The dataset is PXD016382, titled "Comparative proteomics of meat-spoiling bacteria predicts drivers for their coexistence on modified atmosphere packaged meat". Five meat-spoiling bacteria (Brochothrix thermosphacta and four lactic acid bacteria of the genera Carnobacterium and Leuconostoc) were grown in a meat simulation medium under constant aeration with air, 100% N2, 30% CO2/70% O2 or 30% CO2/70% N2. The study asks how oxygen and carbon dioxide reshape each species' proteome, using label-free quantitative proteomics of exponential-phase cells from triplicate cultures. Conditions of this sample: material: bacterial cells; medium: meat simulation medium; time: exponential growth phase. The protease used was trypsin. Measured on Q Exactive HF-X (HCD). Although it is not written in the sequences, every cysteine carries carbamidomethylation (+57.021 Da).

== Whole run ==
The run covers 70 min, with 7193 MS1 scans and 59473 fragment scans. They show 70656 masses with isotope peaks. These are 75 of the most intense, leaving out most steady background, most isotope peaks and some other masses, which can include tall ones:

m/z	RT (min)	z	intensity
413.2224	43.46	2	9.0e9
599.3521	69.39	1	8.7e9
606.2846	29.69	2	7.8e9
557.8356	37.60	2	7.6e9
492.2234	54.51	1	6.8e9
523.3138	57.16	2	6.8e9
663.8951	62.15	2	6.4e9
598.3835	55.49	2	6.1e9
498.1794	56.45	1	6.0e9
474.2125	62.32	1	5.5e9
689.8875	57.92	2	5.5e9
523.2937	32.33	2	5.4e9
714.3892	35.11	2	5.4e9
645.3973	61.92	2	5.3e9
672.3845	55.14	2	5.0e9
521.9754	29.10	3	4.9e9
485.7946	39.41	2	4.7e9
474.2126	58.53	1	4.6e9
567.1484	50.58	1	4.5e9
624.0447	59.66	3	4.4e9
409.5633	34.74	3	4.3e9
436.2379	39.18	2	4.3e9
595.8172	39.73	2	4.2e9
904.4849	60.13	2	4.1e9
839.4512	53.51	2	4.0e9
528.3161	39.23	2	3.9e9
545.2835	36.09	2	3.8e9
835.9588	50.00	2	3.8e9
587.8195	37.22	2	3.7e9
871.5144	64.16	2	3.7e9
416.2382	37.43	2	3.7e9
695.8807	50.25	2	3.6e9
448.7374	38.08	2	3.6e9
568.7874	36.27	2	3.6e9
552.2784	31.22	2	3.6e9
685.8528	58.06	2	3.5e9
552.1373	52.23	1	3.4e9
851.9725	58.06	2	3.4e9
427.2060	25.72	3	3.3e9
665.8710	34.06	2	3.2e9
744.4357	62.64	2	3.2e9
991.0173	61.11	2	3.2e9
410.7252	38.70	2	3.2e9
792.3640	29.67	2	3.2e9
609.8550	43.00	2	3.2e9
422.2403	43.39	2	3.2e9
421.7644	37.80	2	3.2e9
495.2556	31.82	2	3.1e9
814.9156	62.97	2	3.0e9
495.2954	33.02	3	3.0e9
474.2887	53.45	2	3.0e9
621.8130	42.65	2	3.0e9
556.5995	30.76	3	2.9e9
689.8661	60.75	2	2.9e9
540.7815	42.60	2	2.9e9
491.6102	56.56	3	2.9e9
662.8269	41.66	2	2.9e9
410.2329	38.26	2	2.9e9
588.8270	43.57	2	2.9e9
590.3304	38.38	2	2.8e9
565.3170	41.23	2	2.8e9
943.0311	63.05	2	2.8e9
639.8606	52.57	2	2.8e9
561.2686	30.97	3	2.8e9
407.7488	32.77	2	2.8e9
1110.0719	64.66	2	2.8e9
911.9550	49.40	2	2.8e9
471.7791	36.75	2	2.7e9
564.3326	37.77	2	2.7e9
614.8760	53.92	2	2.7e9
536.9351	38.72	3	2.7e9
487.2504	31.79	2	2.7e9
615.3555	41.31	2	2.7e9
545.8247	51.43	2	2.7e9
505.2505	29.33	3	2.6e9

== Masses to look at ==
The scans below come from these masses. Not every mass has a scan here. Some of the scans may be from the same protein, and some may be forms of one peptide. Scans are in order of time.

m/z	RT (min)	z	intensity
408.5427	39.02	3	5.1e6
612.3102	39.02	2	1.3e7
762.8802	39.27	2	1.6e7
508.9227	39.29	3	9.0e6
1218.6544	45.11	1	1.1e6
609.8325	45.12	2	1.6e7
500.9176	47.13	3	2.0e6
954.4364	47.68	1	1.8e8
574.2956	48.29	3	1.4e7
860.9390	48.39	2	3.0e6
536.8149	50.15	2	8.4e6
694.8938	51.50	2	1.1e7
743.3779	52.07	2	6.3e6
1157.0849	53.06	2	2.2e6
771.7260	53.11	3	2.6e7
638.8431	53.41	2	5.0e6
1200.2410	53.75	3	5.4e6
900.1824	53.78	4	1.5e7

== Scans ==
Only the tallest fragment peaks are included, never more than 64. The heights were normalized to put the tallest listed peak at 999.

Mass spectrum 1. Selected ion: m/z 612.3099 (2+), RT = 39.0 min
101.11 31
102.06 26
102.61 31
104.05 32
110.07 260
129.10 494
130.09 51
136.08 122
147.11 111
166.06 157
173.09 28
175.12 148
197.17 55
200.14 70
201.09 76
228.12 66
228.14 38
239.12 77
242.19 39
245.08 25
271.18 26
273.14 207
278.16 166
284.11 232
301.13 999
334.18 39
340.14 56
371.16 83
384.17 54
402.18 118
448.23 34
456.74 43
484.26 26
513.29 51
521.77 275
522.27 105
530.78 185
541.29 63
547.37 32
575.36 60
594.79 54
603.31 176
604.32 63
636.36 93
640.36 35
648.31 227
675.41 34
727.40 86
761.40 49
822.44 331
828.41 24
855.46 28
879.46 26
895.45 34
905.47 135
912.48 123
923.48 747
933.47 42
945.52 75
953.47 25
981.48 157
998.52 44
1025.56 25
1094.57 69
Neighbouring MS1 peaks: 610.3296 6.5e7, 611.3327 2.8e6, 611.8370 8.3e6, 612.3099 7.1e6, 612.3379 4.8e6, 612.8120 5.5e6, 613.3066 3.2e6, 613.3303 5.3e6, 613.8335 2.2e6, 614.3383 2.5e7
Call: YHTWNYALR
Estimated probability: 99%
Source protein: TIGR01212 family radical SAM protein (MX635_13470, A0AAW8RD70)
Annotation: 110.07 -> imm. H | 136.08 -> imm. Y | 175.12 -> y1 | 239.12 -> int. HT | 271.18 -> y2-NH3 | 273.14 -> a2 | 301.13 -> b2 | 384.17 -> b3-H2O | 402.18 -> b3 | 521.77 -> y8-H2O++ | 522.27 -> y8-NH3++ | 530.78 -> y8++ | 603.31 -> precursor-H2O++ | 636.36 -> y5 | 822.44 -> y6 | 905.47 -> y7-H2O | 923.48 -> y7
Probably co-isolated: KLGYLPSADMK, charge 2, m/z 611.84; its peaks: 147.11 -> y1 | 242.19 -> b2 | 278.16 -> y2 | 575.36 -> b5 | 648.31 -> y6 | 761.40 -> y7 | 945.52 -> b9 | 981.48 -> y9 | 1094.57 -> y10

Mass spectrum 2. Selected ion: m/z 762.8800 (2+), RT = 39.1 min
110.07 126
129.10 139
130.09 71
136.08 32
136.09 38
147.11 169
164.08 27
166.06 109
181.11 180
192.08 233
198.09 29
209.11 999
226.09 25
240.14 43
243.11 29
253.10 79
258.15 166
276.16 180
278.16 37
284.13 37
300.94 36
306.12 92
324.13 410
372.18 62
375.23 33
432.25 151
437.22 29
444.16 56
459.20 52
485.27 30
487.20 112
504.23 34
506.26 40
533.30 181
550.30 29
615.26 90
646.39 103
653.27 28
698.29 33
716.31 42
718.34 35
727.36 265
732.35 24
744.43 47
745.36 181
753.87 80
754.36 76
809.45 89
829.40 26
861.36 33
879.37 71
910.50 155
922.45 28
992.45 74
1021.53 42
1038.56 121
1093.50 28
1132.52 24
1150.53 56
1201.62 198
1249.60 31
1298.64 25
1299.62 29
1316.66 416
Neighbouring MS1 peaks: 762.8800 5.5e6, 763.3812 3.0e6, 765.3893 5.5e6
Call: AHDYQTYLTGVEK
Estimated probability: 99%
Source protein: TIGR01212 family radical SAM protein (MX635_13470, A0AAW8RD70)
Annotation: 110.07 -> imm. H | 129.10 -> y1-H2O | 130.09 -> y1-NH3 | 136.08 -> imm. Y | 147.11 -> y1 | 181.11 -> a2 | 209.11 -> b2 | 253.10 -> int. HD | 258.15 -> y2-H2O | 276.16 -> y2 | 306.12 -> b3-H2O | 324.13 -> b3 | 375.23 -> y3 | 432.25 -> y4 | 459.20 -> a4 | 487.20 -> b4 | 533.30 -> y5 | 615.26 -> b5 | 646.39 -> y6 | 698.29 -> b6-H2O | 716.31 -> b6 | 727.36 -> y12++ | 753.87 -> precursor-H2O++ | 754.36 -> precursor-NH3++ | 809.45 -> y7 | 861.36 -> b7-H2O | 879.37 -> b7 | 910.50 -> y8 | 992.45 -> b8 | 1021.53 -> y9-NH3 | 1038.56 -> y9 | 1093.50 -> b9 | 1132.52 -> b10-H2O | 1150.53 -> b10 | 1201.62 -> y10 | 1249.60 -> b11 | 1298.64 -> y11-H2O | 1299.62 -> y11-NH3 | 1316.66 -> y11

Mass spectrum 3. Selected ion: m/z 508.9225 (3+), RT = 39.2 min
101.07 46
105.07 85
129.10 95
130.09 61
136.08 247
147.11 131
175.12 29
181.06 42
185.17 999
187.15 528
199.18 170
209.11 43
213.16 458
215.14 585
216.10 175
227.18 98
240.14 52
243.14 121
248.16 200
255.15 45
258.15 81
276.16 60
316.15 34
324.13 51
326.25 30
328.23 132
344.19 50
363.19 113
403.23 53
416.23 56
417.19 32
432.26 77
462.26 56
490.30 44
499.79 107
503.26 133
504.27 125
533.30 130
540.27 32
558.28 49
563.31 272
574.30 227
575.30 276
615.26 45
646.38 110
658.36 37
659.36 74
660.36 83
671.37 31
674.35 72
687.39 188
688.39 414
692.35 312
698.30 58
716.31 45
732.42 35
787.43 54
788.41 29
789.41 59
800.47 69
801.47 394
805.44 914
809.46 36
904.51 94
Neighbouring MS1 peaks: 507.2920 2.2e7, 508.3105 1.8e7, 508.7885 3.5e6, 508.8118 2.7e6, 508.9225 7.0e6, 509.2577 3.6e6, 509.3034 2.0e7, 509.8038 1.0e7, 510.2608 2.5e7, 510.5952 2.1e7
The same neutral mass as scan 2, at another charge and at about the same time. Shared peaks include scan 2's b5, b6, y1, y2, y4, y5, y6 and y7.
Call: AHDYQTYLTGVEK
Estimated probability: 90%
Source protein: TIGR01212 family radical SAM protein (MX635_13470, A0AAW8RD70)
Annotation: 101.07 -> imm. Q | 129.10 -> y1-H2O | 130.09 -> y1-NH3 | 136.08 -> imm. Y | 147.11 -> y1 | 209.11 -> b2 | 258.15 -> y2-H2O | 276.16 -> y2 | 324.13 -> b3 | 432.26 -> y4 | 533.30 -> y5 | 615.26 -> b5 | 646.38 -> y6 | 698.30 -> b6-H2O | 716.31 -> b6 | 809.46 -> y7

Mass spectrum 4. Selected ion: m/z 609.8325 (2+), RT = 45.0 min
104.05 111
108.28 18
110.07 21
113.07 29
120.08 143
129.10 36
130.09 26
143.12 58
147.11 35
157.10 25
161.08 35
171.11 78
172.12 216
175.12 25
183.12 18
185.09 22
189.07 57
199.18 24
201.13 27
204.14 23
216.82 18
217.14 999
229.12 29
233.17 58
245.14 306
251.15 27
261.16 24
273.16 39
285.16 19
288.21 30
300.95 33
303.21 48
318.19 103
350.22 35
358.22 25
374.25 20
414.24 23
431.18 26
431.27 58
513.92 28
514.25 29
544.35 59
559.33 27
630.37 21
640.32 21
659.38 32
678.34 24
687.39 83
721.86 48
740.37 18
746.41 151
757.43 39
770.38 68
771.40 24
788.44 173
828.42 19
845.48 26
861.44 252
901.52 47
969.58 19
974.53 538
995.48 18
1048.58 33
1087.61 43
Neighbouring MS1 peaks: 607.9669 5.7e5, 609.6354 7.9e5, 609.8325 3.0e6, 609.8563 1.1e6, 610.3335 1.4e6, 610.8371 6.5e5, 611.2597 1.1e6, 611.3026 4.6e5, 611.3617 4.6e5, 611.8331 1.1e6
Call: MILDSDIQGVK
Estimated probability: 99%
Source protein: TIGR01212 family radical SAM protein (MX635_13470, A0AAW8RD70)
Annotation: 104.05 -> imm. M | 129.10 -> y1-H2O | 130.09 -> y1-NH3 | 147.11 -> y1 | 157.10 -> int. GV | 201.13 -> int. LD-CO | 217.14 -> a2 | 229.12 -> int. LD | 245.14 -> b2 | 285.16 -> int. QGV | 303.21 -> y3 | 358.22 -> b3 | 414.24 -> y4-NH3 | 431.18 -> int. LDSD | 431.27 -> y4 | 544.35 -> y5 | 659.38 -> y6 | 746.41 -> y7 | 770.38 -> b7-H2O | 861.44 -> y8 | 974.53 -> y9 | 1087.61 -> y10
Probably co-isolated: VAFITGAGQGIGK, charge 2, m/z 609.86; its peaks: 171.11 -> b2 | 204.14 -> y2 | 318.19 -> b3 | 374.25 -> y4 | 559.33 -> y6 | 630.37 -> y7 | 687.39 -> y8 | 788.44 -> y9 | 901.52 -> y10

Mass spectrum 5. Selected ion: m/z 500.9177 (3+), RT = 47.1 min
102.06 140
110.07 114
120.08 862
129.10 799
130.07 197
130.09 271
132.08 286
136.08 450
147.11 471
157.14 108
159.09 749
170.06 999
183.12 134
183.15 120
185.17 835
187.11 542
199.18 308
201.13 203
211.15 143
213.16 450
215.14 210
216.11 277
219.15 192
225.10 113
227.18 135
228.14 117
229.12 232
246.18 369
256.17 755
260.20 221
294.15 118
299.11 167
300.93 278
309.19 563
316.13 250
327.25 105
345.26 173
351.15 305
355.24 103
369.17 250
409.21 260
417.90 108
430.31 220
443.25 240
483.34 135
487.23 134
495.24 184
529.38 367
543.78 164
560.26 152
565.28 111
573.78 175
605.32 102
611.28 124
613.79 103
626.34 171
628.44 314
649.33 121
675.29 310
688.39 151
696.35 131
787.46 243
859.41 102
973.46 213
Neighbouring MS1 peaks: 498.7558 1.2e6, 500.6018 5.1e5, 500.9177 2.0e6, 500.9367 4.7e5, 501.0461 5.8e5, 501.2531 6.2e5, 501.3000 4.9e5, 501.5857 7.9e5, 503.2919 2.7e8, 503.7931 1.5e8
Call: WEVLNAIDHEM[Oxidation]K
Estimated probability: 99%
Source protein: TIGR01212 family radical SAM protein (MX635_13470, A0AAW8RD70)
Annotation: 102.06 -> imm. E | 110.07 -> imm. H | 129.10 -> y1-H2O | 130.09 -> y1-NH3 | 147.11 -> y1 | 159.09 -> imm. W | 294.15 -> y2 | 316.13 -> b2 | 487.23 -> y8++ | 495.24 -> precursor-NH3+++ | 543.78 -> y9++ | 560.26 -> y4 | 675.29 -> y5 | 696.35 -> b6-NH3 | 859.41 -> y7 | 973.46 -> y8

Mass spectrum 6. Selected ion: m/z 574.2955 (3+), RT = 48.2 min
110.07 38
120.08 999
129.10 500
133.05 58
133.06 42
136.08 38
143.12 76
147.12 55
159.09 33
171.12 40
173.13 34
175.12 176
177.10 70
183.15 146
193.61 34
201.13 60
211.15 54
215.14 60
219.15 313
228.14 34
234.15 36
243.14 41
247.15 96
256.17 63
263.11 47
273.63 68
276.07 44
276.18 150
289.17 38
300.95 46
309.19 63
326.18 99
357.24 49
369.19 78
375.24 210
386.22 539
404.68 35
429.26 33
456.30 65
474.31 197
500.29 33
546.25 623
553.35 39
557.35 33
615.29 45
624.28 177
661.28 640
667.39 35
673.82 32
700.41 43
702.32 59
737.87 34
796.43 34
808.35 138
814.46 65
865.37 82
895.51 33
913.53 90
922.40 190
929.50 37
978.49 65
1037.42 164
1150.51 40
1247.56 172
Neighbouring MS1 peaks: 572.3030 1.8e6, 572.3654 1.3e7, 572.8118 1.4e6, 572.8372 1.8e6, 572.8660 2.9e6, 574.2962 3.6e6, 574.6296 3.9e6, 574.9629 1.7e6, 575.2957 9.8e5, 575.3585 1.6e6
Call: VFKVPLDGGFDCPNR
Estimated probability: 99%
Source protein: TIGR01212 family radical SAM protein (MX635_13470, A0AAW8RD70)
Annotation: 120.08 -> imm. F | 133.05 -> imm. C(cam) | 175.12 -> y1 | 183.15 -> int. PL-CO | 193.61 -> y3++ | 211.15 -> int. PL | 219.15 -> a2 | 247.15 -> b2 | 263.11 -> int. FD | 273.63 -> y4++ | 276.07 -> int. DC | 276.18 -> int. FK | 289.17 -> y2 | 326.18 -> int. PLD | 357.24 -> b3-H2O | 369.19 -> y3-NH3 | 375.24 -> b3 | 386.22 -> y3 | 404.68 -> y6++ | 456.30 -> b4-H2O | 474.31 -> b4 | 546.25 -> y4 | 615.29 -> y11-H2O++ | 624.28 -> y11++ | 661.28 -> y5 | 673.82 -> y12++ | 737.87 -> y13++ | 808.35 -> y6 | 865.37 -> y7 | 895.51 -> b9-H2O | 913.53 -> b9 | 922.40 -> y8 | 1037.42 -> y9 | 1150.51 -> y10 | 1247.56 -> y11

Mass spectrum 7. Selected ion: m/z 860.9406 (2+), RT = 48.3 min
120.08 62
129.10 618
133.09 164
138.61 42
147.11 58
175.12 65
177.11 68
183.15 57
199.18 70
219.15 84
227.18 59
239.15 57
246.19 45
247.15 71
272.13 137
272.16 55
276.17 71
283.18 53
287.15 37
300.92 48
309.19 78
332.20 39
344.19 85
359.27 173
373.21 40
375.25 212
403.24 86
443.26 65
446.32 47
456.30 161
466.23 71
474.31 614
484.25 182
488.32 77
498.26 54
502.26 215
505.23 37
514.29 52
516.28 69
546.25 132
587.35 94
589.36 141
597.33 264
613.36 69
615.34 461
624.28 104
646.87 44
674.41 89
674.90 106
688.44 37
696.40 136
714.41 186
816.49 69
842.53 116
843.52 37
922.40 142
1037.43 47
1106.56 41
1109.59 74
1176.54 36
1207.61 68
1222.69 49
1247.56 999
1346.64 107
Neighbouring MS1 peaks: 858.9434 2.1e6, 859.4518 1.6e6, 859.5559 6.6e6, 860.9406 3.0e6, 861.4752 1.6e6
Same neutral mass as scan 6, in a different charge state and at about the same time. The peaks in common include that scan's b3, b4, y1, y4, y8, y9, y11 and y11++.
Call: VFKVPLDGGFDCPNR
Estimated probability: 99%
Source protein: TIGR01212 family radical SAM protein (MX635_13470, A0AAW8RD70)
Annotation: 120.08 -> imm. F | 175.12 -> y1 | 219.15 -> a2 | 247.15 -> b2 | 375.25 -> b3 | 446.32 -> a4 | 456.30 -> b4-H2O | 474.31 -> b4 | 546.25 -> y4 | 624.28 -> y11++ | 922.40 -> y8 | 1037.43 -> y9 | 1247.56 -> y11 | 1346.64 -> y12
Probably co-isolated: AWNKLTTDTIFVGQK, charge 2, m/z 861.48; its peaks: 147.11 -> y1 | 332.20 -> y3 | 613.36 -> b5 | 1109.59 -> y10 | 1222.69 -> y11

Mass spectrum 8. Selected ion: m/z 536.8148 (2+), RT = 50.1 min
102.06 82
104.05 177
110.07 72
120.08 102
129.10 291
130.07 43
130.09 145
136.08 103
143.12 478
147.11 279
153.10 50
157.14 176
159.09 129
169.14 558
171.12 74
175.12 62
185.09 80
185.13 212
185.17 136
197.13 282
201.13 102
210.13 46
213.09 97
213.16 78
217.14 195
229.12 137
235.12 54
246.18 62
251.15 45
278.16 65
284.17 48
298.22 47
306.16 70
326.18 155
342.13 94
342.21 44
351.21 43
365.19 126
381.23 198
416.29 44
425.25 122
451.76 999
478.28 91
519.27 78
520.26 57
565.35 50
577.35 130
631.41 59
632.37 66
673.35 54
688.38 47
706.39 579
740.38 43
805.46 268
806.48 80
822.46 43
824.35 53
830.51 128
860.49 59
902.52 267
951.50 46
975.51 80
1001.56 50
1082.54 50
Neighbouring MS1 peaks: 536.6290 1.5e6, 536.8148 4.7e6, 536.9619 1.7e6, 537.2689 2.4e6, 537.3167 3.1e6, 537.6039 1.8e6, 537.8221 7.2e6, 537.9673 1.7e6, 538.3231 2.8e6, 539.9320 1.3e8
Call: GIPVEVISMK
Estimated probability: 99%
Source protein: PTS sugar transporter subunit IIB (CKN69_01835, A0A5F0N5G3)
Annotation: 102.06 -> imm. E | 104.05 -> imm. M | 129.10 -> y1-H2O | 130.09 -> y1-NH3 | 143.12 -> a2 | 147.11 -> y1 | 153.10 -> b2-H2O | 169.14 -> int. PV-CO | 171.12 -> b2 | 185.17 -> int. VI-CO | 197.13 -> int. PV | 201.13 -> int. IS | 213.16 -> int. VI | 229.12 -> int. VE | 278.16 -> y2 | 326.18 -> int. PVE | 342.21 -> int. EVI | 365.19 -> y3 | 425.25 -> int. PVEV | 451.76 -> y8++ | 478.28 -> y4 | 577.35 -> y5 | 688.38 -> y6-H2O | 706.39 -> y6 | 805.46 -> y7 | 902.52 -> y8

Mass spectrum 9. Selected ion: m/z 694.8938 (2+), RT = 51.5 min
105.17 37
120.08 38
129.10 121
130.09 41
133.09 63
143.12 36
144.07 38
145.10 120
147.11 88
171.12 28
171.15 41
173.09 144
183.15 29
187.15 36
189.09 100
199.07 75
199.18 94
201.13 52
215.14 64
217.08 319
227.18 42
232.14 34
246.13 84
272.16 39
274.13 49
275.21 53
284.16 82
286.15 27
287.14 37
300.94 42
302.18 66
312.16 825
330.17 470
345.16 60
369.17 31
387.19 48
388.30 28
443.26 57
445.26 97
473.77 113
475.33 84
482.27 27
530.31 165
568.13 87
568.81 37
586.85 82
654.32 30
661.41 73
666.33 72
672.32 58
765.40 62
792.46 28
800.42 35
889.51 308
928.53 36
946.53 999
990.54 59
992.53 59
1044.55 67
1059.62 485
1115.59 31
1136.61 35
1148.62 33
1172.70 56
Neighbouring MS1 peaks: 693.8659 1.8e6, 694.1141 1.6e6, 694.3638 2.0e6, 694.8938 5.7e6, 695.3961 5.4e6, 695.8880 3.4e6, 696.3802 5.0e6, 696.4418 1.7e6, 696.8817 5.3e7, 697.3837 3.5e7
Call: DTIIGPMWSLKK
Estimated probability: 99%
Source protein: TIGR01212 family radical SAM protein (MX635_13470, A0AAW8RD70)
Annotation: 129.10 -> y1-H2O | 130.09 -> y1-NH3 | 143.12 -> int. IG-CO | 147.11 -> y1 | 171.12 -> int. IG | 187.15 -> int. TI-CO | 189.09 -> a2 | 199.07 -> b2-H2O | 199.18 -> int. II-CO | 201.13 -> int. SL | 215.14 -> int. TI | 217.08 -> b2 | 227.18 -> int. II | 275.21 -> y2 | 302.18 -> a3 | 312.16 -> b3-H2O | 330.17 -> b3 | 388.30 -> y3 | 443.26 -> b4 | 445.26 -> y7++ | 473.77 -> y8++ | 475.33 -> y4 | 482.27 -> b5-H2O | 530.31 -> y9++ | 586.85 -> y10++ | 661.41 -> y5 | 792.46 -> y6 | 889.51 -> y7 | 928.53 -> y8-H2O | 946.53 -> y8 | 1059.62 -> y9 | 1172.70 -> y10
Probably co-isolated: LEGVNLVYVGDGR, charge 2, m/z 695.88; its peaks: 232.14 -> y2 | 666.33 -> y6 | 765.40 -> y7 | 992.53 -> y9 | 1148.62 -> y11

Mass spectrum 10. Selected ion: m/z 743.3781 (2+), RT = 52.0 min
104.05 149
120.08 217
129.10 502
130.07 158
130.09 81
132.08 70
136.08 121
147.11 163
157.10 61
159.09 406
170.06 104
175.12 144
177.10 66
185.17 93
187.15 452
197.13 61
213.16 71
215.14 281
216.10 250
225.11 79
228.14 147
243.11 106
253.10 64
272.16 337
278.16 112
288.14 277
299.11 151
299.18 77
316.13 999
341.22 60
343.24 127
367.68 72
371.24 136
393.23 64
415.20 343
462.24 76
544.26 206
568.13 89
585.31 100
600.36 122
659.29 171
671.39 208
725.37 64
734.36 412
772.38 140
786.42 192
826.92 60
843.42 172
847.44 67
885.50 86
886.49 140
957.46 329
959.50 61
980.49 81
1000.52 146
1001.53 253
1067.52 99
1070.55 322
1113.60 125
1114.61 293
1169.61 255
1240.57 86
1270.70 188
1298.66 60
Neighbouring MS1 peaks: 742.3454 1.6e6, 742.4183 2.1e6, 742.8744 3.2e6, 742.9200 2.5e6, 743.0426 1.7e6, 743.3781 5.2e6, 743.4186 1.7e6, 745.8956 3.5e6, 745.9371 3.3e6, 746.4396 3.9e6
Call: WEVLNAIDHEMK isolated at M+1
Estimated probability: 99%
Source protein: TIGR01212 family radical SAM protein (MX635_13470, A0AAW8RD70)
Annotation: 104.05 -> imm. M | 129.10 -> y1-H2O | 130.09 -> y1-NH3 | 147.11 -> y1 | 159.09 -> imm. W | 185.17 -> int. VL-CO | 213.16 -> int. VL | 228.14 -> int. LN | 253.10 -> int. DH | 278.16 -> y2 | 288.14 -> a2 | 299.18 -> int. LNA | 316.13 -> b2 | 415.20 -> b3 | 544.26 -> y4 | 585.31 -> y10++ | 659.29 -> y5 | 734.36 -> precursor-NH3++ | 772.38 -> y6 | 843.42 -> y7 | 957.46 -> y8 | 1070.55 -> y9 | 1169.61 -> y10 | 1298.66 -> y11

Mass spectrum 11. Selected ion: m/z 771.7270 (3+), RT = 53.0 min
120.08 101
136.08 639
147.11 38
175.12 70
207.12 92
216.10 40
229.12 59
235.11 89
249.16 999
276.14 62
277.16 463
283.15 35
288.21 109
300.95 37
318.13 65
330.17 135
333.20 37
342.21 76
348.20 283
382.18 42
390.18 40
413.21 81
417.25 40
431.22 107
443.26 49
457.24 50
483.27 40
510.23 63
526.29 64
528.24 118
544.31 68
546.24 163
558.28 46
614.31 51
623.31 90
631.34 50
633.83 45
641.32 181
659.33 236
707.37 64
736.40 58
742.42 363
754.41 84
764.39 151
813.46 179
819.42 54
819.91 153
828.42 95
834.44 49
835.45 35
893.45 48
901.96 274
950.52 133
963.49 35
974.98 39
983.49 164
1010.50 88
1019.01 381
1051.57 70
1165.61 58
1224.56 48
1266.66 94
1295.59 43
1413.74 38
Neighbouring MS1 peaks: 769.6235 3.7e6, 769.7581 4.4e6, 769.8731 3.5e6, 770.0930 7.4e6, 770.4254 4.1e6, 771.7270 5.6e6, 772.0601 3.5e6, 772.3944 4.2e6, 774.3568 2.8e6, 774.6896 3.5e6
Call: YIAYFQNFTNTHAPVEELR
Estimated probability: 99%
Source protein: TIGR01212 family radical SAM protein (MX635_13470, A0AAW8RD70)
Annotation: 120.08 -> imm. F | 136.08 -> imm. Y | 175.12 -> y1 | 207.12 -> int. AY-CO | 216.10 -> int. TN | 229.12 -> int. VE | 235.11 -> int. AY | 249.16 -> a2 | 276.14 -> int. FQ | 277.16 -> b2 | 288.21 -> y2 | 348.20 -> b3 | 382.18 -> int. AYF | 390.18 -> int. FQN | 417.25 -> y3 | 633.83 -> y11++ | 707.37 -> y12++ | 742.42 -> y6 | 764.39 -> y13++ | 813.46 -> y7 | 819.42 -> y14-H2O++ | 819.91 -> y14-NH3++ | 828.42 -> y14++ | 893.45 -> y15-NH3++ | 901.96 -> y15++ | 950.52 -> y8 | 974.98 -> y16-NH3++ | 983.49 -> y16++ | 1010.50 -> y17-NH3++ | 1019.01 -> y17++ | 1051.57 -> y9 | 1165.61 -> y10 | 1266.66 -> y11 | 1413.74 -> y12

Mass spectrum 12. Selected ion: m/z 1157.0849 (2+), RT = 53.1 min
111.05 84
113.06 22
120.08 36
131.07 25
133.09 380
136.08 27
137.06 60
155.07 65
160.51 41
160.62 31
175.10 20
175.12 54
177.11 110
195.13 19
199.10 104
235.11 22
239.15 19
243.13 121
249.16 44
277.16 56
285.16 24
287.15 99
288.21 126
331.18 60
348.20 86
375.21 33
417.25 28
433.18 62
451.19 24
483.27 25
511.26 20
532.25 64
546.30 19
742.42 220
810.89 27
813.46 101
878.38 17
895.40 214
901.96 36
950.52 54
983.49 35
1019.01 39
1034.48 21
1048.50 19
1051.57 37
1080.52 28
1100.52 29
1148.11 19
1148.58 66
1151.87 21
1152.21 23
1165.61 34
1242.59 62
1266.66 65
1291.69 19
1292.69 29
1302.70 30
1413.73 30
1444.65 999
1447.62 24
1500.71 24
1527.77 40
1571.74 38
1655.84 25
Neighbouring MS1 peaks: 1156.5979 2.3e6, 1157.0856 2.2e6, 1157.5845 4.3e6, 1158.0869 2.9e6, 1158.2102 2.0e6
The same neutral mass as scan 11, in a different charge state and at about the same time. The peaks in common include scan 11's y8, y9, y10, y11, y12, y15++, y16++ and y17++.
Call: YIAYFQNFTNTHAPVEELR
Estimated probability: 99%
Source protein: TIGR01212 family radical SAM protein (MX635_13470, A0AAW8RD70)
Annotation: 120.08 -> imm. F | 136.08 -> imm. Y | 175.12 -> y1 | 249.16 -> a2 | 277.16 -> b2 | 288.21 -> y2 | 348.20 -> b3 | 417.25 -> y3 | 483.27 -> a4 | 511.26 -> b4 | 546.30 -> y4 | 742.42 -> y6 | 813.46 -> y7 | 901.96 -> y15++ | 950.52 -> y8 | 983.49 -> y16++ | 1019.01 -> y17++ | 1051.57 -> y9 | 1148.58 -> y10-NH3 | 1165.61 -> y10 | 1266.66 -> y11 | 1413.73 -> y12 | 1500.71 -> b12 | 1527.77 -> y13 | 1571.74 -> b13 | 1655.84 -> y14

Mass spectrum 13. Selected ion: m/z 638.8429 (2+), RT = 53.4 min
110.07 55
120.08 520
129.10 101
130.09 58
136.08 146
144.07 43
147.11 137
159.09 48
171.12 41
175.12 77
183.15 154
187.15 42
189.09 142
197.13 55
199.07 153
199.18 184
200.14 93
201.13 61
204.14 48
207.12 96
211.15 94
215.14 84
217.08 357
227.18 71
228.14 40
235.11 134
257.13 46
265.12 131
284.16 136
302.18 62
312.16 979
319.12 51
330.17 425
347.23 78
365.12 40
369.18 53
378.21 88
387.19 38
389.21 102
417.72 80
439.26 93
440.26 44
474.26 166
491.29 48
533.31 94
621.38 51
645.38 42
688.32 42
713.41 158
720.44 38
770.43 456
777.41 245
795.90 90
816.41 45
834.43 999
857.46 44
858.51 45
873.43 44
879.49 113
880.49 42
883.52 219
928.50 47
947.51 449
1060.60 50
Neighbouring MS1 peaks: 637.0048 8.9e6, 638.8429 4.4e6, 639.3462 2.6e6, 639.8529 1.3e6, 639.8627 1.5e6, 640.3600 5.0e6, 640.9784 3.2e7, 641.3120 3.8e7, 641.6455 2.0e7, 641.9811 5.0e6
Relative to scan 9, the neutral mass is about 112.10 Da lighter. Recurring here: scan 9's b2, b3 and y1. Shifted by that mass, divided by the ion's charge: that scan's y7 to 777.41 (y6 here), y7++ to 389.21 (y6++ here), y8 to 834.43 (y7 here), y8++ to 417.72 (y7++ here), y9 to 947.51 (y8 here).
Call: DTIIGPM[Oxidation]WSLK
Estimated probability: 99%
Source protein: TIGR01212 family radical SAM protein (MX635_13470, A0AAW8RD70)
Annotation: 129.10 -> y1-H2O | 130.09 -> y1-NH3 | 147.11 -> y1 | 159.09 -> imm. W | 171.12 -> int. IG | 187.15 -> int. TI-CO | 189.09 -> a2 | 197.13 -> int. TI-H2O | 199.07 -> b2-H2O | 199.18 -> int. II-CO | 201.13 -> int. SL | 215.14 -> int. TI | 217.08 -> b2 | 227.18 -> int. II | 302.18 -> a3 | 312.16 -> b3-H2O | 330.17 -> b3 | 347.23 -> y3 | 389.21 -> y6++ | 417.72 -> y7++ | 474.26 -> y8++ | 533.31 -> y4 | 713.41 -> y6-CH4SO | 770.43 -> y7-CH4SO | 777.41 -> y6 | 816.41 -> y7-H2O | 834.43 -> y7 | 883.52 -> y8-CH4SO | 947.51 -> y8 | 1060.60 -> y9

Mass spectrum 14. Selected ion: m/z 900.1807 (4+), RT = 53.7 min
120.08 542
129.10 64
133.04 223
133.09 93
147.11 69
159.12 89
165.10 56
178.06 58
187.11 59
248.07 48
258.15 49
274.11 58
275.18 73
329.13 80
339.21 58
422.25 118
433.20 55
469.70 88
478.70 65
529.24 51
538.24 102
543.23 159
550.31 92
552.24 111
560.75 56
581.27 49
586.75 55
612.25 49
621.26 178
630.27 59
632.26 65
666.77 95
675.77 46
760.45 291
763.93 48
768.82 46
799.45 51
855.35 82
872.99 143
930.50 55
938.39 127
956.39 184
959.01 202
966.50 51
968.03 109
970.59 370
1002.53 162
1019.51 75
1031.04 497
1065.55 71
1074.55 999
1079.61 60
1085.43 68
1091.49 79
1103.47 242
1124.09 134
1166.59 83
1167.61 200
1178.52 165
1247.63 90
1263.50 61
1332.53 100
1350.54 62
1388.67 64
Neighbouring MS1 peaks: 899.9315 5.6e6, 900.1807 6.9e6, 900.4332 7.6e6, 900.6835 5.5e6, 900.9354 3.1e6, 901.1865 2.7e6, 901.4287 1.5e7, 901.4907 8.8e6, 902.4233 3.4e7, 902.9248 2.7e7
Call: DGTVAHGGCTFCSVSGSGDFAGDRIDPLPIQFQK isolated at M+1
Estimated probability: 65%
Alternative assignments: DGTVAHGGCTFCSVSGSGDFAGN[Deamidated]RIDPLPIQFQK isolated at M+1 [25%]
Annotation (first sequence): 120.08 -> imm. F | 129.10 -> y1-H2O | 133.04 -> imm. C(cam) | 147.11 -> y1 | 159.12 -> int. SV-CO | 187.11 -> int. SV | 248.07 -> int. CS | 258.15 -> y2-NH3 | 274.11 -> b3 | 275.18 -> y2 | 339.21 -> int. PIQ | 422.25 -> y3 | 469.70 -> b10-H2O++ | 478.70 -> b10++ | 543.23 -> b11-H2O++ | 550.31 -> y4 | 552.24 -> b11++ | 581.27 -> b6 | 632.26 -> b12++ | 666.77 -> b13-H2O++ | 675.77 -> b13++ | 760.45 -> y6 | 763.93 -> y13++ | 768.82 -> b15++ | 799.45 -> y14++ | 855.35 -> b9 | 872.99 -> y15++ | 930.50 -> y16++ | 938.39 -> b10-H2O | 956.39 -> b10 | 959.01 -> y17++ | 970.59 -> y8 | 1002.53 -> y18++ | 1031.04 -> y19++ | 1065.55 -> y20-H2O++ | 1074.55 -> y20++ | 1103.47 -> b11 | 1124.09 -> y21++ | 1167.61 -> y22++ | 1247.63 -> y23++ | 1263.50 -> b12 | 1332.53 -> b13-H2O | 1350.54 -> b13

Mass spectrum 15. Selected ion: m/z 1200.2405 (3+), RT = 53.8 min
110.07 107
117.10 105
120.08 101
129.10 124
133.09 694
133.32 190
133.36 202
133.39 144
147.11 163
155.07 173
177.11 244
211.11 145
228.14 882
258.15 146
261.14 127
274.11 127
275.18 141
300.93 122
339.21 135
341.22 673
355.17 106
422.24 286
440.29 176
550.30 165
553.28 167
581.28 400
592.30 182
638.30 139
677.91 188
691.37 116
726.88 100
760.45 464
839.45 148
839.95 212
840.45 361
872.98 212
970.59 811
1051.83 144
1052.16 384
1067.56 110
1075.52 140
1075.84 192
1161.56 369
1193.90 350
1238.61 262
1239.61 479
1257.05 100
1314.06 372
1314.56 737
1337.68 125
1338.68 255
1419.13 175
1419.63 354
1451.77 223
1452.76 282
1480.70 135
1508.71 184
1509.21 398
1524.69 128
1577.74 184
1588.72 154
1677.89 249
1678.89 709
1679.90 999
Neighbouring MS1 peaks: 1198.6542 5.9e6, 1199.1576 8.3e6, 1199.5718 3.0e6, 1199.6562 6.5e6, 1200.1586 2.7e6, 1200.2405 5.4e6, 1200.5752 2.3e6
Call: DGTVAHGGCTFCSVSGSGDFAGN[Deamidated]RIDPLPIQFQK isolated at M+2
Estimated probability: 90%
Source protein: TIGR01212 family radical SAM protein (MX635_13470, A0AAW8RD70)
Annotation: 110.07 -> imm. H | 120.08 -> imm. F | 129.10 -> y1-H2O | 147.11 -> y1 | 258.15 -> y2-NH3 | 274.11 -> b3 | 275.18 -> y2 | 339.21 -> int. PIQ | 355.17 -> b4-H2O | 422.24 -> y3 | 550.30 -> y4 | 553.28 -> a6 | 581.28 -> b6 | 638.30 -> b7 | 677.91 -> y11++ | 760.45 -> y6 | 872.98 -> y15++ | 970.59 -> y8 | 1193.90 -> precursor-NH3+++ | 1238.61 -> y23-H2O++ | 1314.06 -> b26++ | 1314.56 -> b26++ 13C | 1419.13 -> b28++ | 1419.63 -> b28++ 13C | 1508.71 -> y28++ | 1509.21 -> y28++ 13C

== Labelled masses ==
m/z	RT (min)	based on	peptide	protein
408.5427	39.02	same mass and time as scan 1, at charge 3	YHTWNYALR	TIGR01212 family radical SAM protein (A0AAW8RD70)
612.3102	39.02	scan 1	YHTWNYALR	TIGR01212 family radical SAM protein (A0AAW8RD70)
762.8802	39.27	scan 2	AHDYQTYLTGVEK	TIGR01212 family radical SAM protein (A0AAW8RD70)
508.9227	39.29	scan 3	AHDYQTYLTGVEK	TIGR01212 family radical SAM protein (A0AAW8RD70)
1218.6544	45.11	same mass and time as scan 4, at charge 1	MILDSDIQGVK	TIGR01212 family radical SAM protein (A0AAW8RD70)
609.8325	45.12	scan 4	MILDSDIQGVK	TIGR01212 family radical SAM protein (A0AAW8RD70)
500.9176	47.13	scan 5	WEVLNAIDHEM[Oxidation]K	TIGR01212 family radical SAM protein (A0AAW8RD70)
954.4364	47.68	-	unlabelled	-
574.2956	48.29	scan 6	VFKVPLDGGFDCPNR	TIGR01212 family radical SAM protein (A0AAW8RD70)
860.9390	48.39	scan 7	VFKVPLDGGFDCPNR	TIGR01212 family radical SAM protein (A0AAW8RD70)
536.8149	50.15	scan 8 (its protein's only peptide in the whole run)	GIPVEVISMK	PTS sugar transporter subunit IIB (A0A5F0N5G3) (rests on one peptide)
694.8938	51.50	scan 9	DTIIGPMWSLKK	TIGR01212 family radical SAM protein (A0AAW8RD70)
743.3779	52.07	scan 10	WEVLNAIDHEMK isolated at M+1	TIGR01212 family radical SAM protein (A0AAW8RD70)
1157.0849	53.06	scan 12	YIAYFQNFTNTHAPVEELR	TIGR01212 family radical SAM protein (A0AAW8RD70)
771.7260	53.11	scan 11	YIAYFQNFTNTHAPVEELR	TIGR01212 family radical SAM protein (A0AAW8RD70)
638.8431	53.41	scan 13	DTIIGPM[Oxidation]WSLK	TIGR01212 family radical SAM protein (A0AAW8RD70)
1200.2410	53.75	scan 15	DGTVAHGGCTFCSVSGSGDFAGN[Deamidated]RIDPLPIQFQK isolated at M+2	TIGR01212 family radical SAM protein (A0AAW8RD70)
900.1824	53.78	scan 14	DGTVAHGGCTFCSVSGSGDFAGDRIDPLPIQFQK isolated at M+1 (uncertain)	-

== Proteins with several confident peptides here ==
- Scans 1, 2, 3, 4, 5, 6, 7, 9, 10, 11, 12, 13 and 15: 9 peptides of TIGR01212 family radical SAM protein (MX635_13470, A0AAW8RD70). These scans cover residues 14-22, 29-77, 92-110, 171-183, 214-224 and 280-303 of its 316 residues.